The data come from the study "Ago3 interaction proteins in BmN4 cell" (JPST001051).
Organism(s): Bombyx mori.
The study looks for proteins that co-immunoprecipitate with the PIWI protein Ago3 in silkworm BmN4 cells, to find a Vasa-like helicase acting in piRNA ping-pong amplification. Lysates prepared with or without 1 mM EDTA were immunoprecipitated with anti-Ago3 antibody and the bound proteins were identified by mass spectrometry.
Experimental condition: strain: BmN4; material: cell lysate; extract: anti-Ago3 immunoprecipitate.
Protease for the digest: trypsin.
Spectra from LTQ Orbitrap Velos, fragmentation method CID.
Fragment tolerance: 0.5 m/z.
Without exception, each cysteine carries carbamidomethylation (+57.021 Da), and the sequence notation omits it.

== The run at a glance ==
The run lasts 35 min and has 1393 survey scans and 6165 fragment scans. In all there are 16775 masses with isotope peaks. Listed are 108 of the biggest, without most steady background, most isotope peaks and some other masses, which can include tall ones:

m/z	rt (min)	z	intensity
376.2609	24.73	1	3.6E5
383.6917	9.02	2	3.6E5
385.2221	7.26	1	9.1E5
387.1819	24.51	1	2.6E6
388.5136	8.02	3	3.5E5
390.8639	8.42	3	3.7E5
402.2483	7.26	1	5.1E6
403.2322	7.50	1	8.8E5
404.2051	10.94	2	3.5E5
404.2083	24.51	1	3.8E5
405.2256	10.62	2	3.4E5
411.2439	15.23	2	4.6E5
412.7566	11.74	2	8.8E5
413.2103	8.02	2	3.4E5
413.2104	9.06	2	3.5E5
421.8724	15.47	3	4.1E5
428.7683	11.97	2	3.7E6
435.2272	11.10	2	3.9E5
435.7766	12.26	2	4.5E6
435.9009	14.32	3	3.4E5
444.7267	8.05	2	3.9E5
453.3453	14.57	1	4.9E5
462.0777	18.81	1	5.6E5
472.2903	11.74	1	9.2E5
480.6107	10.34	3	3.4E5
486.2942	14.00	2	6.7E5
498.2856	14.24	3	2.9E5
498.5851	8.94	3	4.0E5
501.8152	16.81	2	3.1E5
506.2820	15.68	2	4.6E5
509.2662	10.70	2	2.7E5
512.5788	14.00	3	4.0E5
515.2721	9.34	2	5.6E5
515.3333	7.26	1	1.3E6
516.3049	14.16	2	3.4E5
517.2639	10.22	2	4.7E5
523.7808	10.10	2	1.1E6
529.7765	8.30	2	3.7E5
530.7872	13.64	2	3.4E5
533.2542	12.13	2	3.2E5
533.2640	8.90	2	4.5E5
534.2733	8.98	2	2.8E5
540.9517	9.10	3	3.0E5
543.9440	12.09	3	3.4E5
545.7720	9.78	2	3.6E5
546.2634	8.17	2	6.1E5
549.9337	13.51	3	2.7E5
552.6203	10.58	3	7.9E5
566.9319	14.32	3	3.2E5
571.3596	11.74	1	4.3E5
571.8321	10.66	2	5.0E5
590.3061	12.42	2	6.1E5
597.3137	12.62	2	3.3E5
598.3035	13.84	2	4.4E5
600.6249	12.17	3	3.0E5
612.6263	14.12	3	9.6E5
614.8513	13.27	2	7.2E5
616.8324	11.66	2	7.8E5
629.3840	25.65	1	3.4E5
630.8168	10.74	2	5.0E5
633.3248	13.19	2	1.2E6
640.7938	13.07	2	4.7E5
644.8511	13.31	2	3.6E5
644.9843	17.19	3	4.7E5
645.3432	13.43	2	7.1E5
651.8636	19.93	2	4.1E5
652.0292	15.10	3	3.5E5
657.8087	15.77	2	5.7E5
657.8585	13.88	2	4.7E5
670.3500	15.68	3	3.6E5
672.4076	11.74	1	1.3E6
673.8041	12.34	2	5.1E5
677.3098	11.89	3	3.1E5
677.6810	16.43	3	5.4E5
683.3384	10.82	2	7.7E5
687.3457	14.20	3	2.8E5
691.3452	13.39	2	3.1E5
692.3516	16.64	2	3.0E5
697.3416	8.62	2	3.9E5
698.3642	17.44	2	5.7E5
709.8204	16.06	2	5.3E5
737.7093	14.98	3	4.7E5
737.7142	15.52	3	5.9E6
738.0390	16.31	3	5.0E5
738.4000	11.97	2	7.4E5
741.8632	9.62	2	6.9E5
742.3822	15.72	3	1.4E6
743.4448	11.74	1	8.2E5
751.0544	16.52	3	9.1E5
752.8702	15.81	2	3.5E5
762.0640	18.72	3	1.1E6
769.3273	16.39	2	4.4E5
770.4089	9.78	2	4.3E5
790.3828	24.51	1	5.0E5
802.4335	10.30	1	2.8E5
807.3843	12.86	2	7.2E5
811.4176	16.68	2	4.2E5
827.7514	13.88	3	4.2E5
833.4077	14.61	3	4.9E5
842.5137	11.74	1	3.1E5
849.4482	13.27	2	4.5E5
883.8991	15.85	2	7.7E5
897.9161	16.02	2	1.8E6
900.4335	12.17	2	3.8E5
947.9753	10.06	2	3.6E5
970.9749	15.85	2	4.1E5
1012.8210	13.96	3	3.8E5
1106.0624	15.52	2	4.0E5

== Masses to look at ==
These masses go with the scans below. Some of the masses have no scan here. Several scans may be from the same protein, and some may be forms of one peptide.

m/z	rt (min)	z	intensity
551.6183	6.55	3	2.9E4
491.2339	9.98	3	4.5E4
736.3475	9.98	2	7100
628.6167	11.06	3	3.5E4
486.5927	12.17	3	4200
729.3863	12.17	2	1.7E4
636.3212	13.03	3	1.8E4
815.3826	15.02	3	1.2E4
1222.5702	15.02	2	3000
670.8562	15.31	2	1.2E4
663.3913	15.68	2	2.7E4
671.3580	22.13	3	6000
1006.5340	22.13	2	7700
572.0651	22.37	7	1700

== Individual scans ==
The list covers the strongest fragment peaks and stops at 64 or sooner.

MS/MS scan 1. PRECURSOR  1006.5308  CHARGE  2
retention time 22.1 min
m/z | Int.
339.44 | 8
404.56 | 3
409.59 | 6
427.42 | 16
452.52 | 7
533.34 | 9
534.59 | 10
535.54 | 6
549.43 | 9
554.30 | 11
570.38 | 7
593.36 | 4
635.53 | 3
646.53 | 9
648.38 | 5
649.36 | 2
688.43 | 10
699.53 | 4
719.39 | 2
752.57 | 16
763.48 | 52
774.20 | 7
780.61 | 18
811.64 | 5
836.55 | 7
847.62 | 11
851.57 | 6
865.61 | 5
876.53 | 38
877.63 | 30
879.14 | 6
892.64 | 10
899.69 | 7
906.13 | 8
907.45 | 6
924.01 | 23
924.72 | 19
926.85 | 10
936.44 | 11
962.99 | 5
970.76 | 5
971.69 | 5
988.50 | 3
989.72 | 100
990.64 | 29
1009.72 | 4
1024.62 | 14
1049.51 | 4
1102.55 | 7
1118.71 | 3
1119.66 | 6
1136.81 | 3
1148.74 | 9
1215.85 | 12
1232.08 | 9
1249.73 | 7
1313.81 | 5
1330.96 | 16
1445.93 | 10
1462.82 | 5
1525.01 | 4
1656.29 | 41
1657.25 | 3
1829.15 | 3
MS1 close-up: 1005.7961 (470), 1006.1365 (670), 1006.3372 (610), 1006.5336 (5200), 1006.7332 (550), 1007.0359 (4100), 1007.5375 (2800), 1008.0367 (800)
Matched peaks:
mz,ion
404.56,y3 +TQR
533.34,y4 +E
648.38,y5 +D
763.48,y6 +D
876.53,y7 +L
989.72,y8 +L
1215.85,y10 +LI
1330.96,y11 +D
1445.93,y12 +D
1656.29,y14 +PL
879.14,y15²⁺ +T
1136.81,b11
1249.73,b12 +L
1313.81,y11-NH3
339.44,b4-H2O
549.43,b6-H2O
892.64,b9-H2O
1118.71,b11-H2O
1232.08,b12-H2O
649.36,y5 M+1
990.64,y8 M+1
1657.25,y14 M+1
Ranked matches:
  LAATPLDDLILLDDETQR - 0.99

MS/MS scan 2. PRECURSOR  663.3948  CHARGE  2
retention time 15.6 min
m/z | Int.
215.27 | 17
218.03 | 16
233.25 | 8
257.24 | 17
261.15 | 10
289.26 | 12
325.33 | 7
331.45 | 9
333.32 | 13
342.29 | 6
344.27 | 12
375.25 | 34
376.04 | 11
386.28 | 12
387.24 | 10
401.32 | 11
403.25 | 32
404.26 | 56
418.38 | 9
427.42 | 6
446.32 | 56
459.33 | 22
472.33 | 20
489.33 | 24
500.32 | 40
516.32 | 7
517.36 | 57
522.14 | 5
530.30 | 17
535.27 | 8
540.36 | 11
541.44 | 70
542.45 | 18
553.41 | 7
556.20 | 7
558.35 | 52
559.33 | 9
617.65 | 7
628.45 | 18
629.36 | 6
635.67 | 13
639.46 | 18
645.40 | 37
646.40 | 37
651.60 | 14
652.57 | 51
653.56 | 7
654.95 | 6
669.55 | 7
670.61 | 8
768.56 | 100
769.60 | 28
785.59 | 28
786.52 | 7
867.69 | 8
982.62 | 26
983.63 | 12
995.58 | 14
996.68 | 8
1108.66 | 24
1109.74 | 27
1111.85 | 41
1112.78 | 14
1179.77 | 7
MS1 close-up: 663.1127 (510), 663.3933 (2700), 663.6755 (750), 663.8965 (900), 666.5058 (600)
Matched peaks:
mz,ion
541.44,y5
669.55,y6 +Q
768.56,y7 +V
867.69,y8 +V
982.62,y9 +D
1111.85,y10 +E
215.27,b2 +TL
344.27,b3 +E
459.33,b4 +D
558.35,b5 +V
785.59,b7 +VQ
995.58,b9 +PI
1108.66,b10 +I
1179.77,b11 +A
427.42,y4-NH3
540.36,b5-H2O
639.46,b6-H2O
530.30,a5
542.45,y5 M+1
559.33,b5 M+1
769.60,y7 M+1
786.52,b7 M+1
983.63,y9 M+1
996.68,b9 M+1
1112.78,y10 M+1
Ranked matches:
  TLEDVVQPIIAK - 0.90

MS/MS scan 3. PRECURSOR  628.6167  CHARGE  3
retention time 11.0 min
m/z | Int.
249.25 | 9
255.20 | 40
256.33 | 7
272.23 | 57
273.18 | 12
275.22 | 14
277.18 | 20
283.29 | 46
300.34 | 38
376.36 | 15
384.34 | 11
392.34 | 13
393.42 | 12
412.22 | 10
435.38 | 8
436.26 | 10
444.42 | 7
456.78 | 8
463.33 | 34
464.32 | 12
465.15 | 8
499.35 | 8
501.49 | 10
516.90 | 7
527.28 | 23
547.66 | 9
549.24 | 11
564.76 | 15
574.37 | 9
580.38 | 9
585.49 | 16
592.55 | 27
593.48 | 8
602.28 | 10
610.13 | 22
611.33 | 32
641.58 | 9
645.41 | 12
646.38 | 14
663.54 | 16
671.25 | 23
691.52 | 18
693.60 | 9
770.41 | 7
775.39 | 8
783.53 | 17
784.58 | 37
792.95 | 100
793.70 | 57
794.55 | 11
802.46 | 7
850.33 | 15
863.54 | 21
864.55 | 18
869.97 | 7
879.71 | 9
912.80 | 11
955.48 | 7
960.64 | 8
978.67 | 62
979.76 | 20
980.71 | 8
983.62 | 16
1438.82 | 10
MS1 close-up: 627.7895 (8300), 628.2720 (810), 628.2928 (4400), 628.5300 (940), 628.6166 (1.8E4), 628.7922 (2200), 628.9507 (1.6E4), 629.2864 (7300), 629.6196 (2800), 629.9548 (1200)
Matched peaks:
mz,ion
275.22,y2 +KK
783.53,y6
392.34,y6²⁺
456.78,y7²⁺ +E
983.62,y8 +A
671.25,y11²⁺ +NQD
792.95,y13²⁺ +ED
300.34,b2 +WL
955.48,b8-NH3
272.23,a2
Ranked matches:
  WLEDNQDAESEEYKK - 0.90

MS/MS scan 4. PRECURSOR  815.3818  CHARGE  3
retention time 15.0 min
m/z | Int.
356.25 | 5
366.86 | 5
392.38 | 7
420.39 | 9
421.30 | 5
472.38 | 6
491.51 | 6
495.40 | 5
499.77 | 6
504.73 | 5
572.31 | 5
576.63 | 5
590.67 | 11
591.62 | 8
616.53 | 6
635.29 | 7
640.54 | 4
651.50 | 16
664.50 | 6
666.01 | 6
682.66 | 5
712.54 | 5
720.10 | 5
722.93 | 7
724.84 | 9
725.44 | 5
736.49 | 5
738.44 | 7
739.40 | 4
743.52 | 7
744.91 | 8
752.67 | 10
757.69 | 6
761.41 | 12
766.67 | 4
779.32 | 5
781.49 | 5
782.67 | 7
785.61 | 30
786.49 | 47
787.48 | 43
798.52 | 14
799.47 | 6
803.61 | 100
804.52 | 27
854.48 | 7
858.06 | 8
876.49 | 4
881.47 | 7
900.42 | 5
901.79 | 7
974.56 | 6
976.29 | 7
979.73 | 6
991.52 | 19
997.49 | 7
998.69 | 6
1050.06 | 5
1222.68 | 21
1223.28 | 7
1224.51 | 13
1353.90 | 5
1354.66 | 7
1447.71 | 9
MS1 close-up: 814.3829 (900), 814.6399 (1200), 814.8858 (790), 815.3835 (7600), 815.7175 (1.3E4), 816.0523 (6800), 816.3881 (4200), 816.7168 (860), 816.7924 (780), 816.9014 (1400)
Matched peaks:
mz,ion
651.50,y5
766.67,y6 +D
881.47,y7 +D
1447.71,y13
590.67,b5
803.61,b8 +GGV
576.63,b12²⁺
782.67,b16²⁺
785.61,b8-H2O
786.49,b8-NH3
1222.68,y10 or b13
804.52,b8 M+1
Ranked matches:
  LYQGQGGVPPPGAPEDDDFKDEL - 0.90

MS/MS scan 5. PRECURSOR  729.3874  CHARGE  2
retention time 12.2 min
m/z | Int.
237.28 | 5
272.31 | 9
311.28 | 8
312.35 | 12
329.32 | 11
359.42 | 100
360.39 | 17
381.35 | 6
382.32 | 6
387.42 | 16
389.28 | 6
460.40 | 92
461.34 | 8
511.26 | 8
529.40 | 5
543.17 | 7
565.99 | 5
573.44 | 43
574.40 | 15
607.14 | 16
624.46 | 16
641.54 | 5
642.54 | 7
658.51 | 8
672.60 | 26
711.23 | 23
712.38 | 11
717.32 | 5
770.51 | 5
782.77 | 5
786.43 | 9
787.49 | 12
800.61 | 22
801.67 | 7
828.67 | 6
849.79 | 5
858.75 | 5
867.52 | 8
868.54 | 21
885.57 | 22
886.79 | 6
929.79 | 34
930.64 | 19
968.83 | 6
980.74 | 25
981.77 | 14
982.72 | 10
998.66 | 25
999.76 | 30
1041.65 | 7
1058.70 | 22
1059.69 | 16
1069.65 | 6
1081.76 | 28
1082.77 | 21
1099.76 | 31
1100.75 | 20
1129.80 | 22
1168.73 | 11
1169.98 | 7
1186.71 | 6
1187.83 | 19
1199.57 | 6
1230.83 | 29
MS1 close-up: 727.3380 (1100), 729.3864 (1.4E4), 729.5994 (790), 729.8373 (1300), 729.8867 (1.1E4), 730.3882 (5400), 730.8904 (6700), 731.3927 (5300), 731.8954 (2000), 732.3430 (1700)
Matched peaks:
mz,ion
272.31,y2 +PR
359.42,y3 +S
460.40,y4 +T
573.44,y5 +L
672.60,y6 +V
800.61,y7 +Q
929.79,y8 +E
1058.70,y9 +E
1129.80,y10 +A
1230.83,y11 +T
329.32,b3 +LNT
529.40,b5 +AE
658.51,b6 +E
786.43,b7 +Q
885.57,b8 +V
998.66,b9 +L
1099.76,b10 +T
1186.71,b11 +S
1041.65,y9-NH3
607.14,y11-H2O²⁺
311.28,b3-H2O
312.35,b3-NH3
382.32,b4-H2O
641.54,b6-NH3
867.52,b8-H2O
868.54,b8-NH3
980.74,b9-H2O
1081.76,b10-H2O
1168.73,b11-H2O
360.39,y3 M+1
461.34,y4 M+1
574.40,y5 M+1
801.67,y7 M+1
930.64,y8 M+1
981.77,b9-H2O M+1
1059.69,y9 M+1
1082.77,b10-H2O M+1
1100.75,b10 M+1
Ranked matches:
  LNTAEEQVLTSPR - 0.99

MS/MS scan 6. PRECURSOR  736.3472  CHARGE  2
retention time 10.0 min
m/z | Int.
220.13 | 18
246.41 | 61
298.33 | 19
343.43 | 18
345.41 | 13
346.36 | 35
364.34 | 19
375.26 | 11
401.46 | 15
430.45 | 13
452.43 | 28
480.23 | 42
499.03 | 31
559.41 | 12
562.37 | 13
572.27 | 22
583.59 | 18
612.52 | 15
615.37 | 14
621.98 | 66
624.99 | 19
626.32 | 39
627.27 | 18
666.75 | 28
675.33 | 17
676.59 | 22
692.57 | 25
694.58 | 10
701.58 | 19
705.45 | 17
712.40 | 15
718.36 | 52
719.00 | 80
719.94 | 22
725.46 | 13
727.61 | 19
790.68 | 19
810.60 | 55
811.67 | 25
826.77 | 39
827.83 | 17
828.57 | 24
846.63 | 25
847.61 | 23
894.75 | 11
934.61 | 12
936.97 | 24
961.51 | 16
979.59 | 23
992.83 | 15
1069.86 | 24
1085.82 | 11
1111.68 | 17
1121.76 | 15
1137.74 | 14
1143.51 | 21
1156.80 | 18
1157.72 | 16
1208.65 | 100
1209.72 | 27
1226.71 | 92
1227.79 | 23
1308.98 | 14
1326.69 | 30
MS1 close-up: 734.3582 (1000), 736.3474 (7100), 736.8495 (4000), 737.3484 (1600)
Matched peaks:
mz,ion
246.41,y2 +VK
626.32,y5 +QHD
725.46,y6 +V
826.77,y7 +T
1069.86,y9 +DQ
1156.80,y10 +S
846.63,b7
1111.68,b9 +QH
1226.71,b10 +D
343.43,y3-H2O
298.33,b2-H2O
828.57,b7-H2O
1208.65,b10-H2O
375.26,a3
727.61,precursor-H2O²⁺
627.27,y5 M+1
827.83,y7 M+1
1157.72,y10 M+1
1227.79,b10 M+1
Ranked matches:
  EWSDQTVQHDVK - 0.98

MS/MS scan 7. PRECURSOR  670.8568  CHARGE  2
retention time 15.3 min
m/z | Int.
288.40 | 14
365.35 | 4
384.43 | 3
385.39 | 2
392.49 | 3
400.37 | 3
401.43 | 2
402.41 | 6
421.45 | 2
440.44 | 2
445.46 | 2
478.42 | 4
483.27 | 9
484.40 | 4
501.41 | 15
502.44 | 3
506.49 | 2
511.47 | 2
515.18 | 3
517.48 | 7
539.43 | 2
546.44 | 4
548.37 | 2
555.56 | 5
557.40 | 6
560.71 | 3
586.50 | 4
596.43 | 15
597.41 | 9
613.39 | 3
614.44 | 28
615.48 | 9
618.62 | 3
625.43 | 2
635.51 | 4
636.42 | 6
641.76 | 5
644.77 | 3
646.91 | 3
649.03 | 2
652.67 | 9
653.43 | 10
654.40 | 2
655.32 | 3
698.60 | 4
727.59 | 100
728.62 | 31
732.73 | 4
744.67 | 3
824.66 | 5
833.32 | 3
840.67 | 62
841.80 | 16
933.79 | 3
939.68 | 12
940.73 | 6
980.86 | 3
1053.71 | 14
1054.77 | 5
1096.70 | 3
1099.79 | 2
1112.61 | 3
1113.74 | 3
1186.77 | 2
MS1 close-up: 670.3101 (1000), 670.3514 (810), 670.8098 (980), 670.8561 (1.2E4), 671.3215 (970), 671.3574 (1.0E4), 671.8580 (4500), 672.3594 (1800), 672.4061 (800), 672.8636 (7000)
Matched peaks:
mz,ion
288.40,y2 +IR
517.48,y4 +ND
727.59,y6 +PI
840.67,y7 +L
939.68,y8 +V
1099.79,y9 +C
1186.77,y10 +S
402.41,b4
501.41,b5 +V
614.44,b6 +L
824.66,b8 +PI
1053.71,b10 +ND
384.43,b4-H2O
483.27,b5-H2O
596.43,b6-H2O
586.50,a6
502.44,b5 M+1
615.48,b6 M+1
728.62,y6 M+1
841.80,y7 M+1
940.73,y8 M+1
1054.77,b10 M+1
Ranked matches:
  GPSCVLPINDIR - 0.99

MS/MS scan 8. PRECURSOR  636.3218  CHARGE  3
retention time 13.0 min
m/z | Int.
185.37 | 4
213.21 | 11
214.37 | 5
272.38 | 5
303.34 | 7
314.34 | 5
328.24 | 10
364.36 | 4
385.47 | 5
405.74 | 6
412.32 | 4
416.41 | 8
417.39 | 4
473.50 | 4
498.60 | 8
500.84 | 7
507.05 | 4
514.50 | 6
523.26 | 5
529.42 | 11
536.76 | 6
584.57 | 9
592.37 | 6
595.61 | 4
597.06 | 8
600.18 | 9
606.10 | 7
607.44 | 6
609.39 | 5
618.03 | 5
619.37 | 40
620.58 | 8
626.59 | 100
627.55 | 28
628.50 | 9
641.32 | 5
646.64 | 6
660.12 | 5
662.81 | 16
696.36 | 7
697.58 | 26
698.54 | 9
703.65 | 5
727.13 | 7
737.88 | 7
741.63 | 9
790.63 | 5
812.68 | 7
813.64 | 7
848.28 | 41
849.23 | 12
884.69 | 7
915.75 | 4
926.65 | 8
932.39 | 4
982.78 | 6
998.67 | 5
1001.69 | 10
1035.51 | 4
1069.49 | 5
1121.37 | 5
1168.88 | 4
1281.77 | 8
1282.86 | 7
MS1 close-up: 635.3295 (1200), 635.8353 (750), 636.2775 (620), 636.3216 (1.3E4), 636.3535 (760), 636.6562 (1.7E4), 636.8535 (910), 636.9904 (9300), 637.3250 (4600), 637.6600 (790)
Matched peaks:
mz,ion
303.34,y2 +QR
416.41,y3 +L
529.42,y4 +L
626.59,y5 +P
697.58,y6 +A
812.68,y7 +D
926.65,y9 +GG
662.81,y12²⁺ +MHE
790.63,y14²⁺ +QQ
848.28,y15²⁺ +D
213.21,b2 +VL
328.24,b3 +D
584.57,b5 +QQ
606.10,b11²⁺
1281.77,b12 +A
641.32,b12²⁺
185.37,a2
627.55,y5 M+1
698.54,y6 M+1
1282.86,b12 M+1
Ranked matches:
  VLDQQMHEGGDAPLLQR - 0.99

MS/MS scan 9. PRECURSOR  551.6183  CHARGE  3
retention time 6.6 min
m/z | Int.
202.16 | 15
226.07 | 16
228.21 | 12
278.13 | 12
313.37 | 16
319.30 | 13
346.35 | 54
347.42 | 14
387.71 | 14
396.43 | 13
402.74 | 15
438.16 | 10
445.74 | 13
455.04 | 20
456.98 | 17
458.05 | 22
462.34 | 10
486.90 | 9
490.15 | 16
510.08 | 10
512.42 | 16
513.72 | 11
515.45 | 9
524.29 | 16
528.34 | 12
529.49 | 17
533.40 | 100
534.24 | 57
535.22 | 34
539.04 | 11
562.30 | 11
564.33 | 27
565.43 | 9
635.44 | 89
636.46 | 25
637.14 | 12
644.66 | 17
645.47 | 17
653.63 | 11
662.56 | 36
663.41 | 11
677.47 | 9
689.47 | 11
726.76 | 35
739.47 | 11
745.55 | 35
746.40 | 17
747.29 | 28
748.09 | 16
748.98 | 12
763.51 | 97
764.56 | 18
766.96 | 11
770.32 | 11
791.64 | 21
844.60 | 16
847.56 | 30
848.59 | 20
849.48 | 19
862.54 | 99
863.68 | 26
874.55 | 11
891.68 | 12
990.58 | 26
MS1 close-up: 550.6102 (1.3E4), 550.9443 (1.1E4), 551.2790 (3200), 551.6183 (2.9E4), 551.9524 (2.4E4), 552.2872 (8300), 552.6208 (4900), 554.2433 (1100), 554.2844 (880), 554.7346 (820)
Matched peaks:
mz,ion
319.30,y3 +GDK
635.44,y6 +TSQ
763.51,y7 +Q
862.54,y8 +V
990.58,y9 +Q
662.56,y12²⁺ +PHV
726.76,y13²⁺ +K
770.32,y14²⁺ +S
202.16,b2 +NS
564.33,b5 +KPH
791.64,b7 +VQ
396.43,b7²⁺
510.08,b9²⁺ +VQ
445.74,b8²⁺ or b12³⁺
565.43,b5 M+1
636.46,y6 M+1
764.56,y7 M+1
863.68,y8 M+1
Ranked matches:
  NSKPHVQVQTSQGDK - 0.99

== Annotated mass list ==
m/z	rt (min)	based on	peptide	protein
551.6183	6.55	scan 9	NSKPHVQVQTSQGDK	Delta-aminolevulinic acid dehydratase (A0A8R2G9E3)
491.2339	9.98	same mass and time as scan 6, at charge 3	EWSDQTVQHDVK	Delta-aminolevulinic acid dehydratase (A0A8R2G9E3)
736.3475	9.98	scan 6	EWSDQTVQHDVK	Delta-aminolevulinic acid dehydratase (A0A8R2G9E3)
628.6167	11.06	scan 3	WLEDNQDAESEEYKK	Delta-aminolevulinic acid dehydratase (A0A8R2G9E3)
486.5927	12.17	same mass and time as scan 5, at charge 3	LNTAEEQVLTSPR	Class II aldolase/adducin N-terminal domain-containing protein (A0A8R2RAS1)
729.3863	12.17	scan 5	LNTAEEQVLTSPR	Class II aldolase/adducin N-terminal domain-containing protein (A0A8R2RAS1)
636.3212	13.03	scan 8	VLDQQMHEGGDAPLLQR	Class II aldolase/adducin N-terminal domain-containing protein (A0A8R2RAS1)
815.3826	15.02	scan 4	LYQGQGGVPPPGAPEDDDFKDEL	Delta-aminolevulinic acid dehydratase (A0A8R2G9E3)
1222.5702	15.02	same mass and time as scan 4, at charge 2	LYQGQGGVPPPGAPEDDDFKDEL	Delta-aminolevulinic acid dehydratase (A0A8R2G9E3)
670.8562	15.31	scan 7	GPSCVLPINDIR	Class II aldolase/adducin N-terminal domain-containing protein (A0A8R2RAS1)
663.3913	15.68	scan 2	TLEDVVQPIIAK	Delta-aminolevulinic acid dehydratase (A0A8R2G9E3)
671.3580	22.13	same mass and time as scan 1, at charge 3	LAATPLDDLILLDDETQR	Class II aldolase/adducin N-terminal domain-containing protein (A0A8R2RAS1)
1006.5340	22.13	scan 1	LAATPLDDLILLDDETQR	Class II aldolase/adducin N-terminal domain-containing protein (A0A8R2RAS1)
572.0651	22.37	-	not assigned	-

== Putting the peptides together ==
- Scans 1, 5, 7 and 8: 4 peptides of Class II aldolase/adducin N-terminal domain-containing protein (A0A8R2RAS1). These scans cover residues 61-77, 93-104, 147-159 and 305-322 of its 1379 residues.
- Scans 2, 3, 4, 6 and 9: 5 peptides of Delta-aminolevulinic acid dehydratase (692373, A0A8R2G9E3). These scans cover residues 407-418, 428-442, 908-922 and 926-960 of its 960 residues.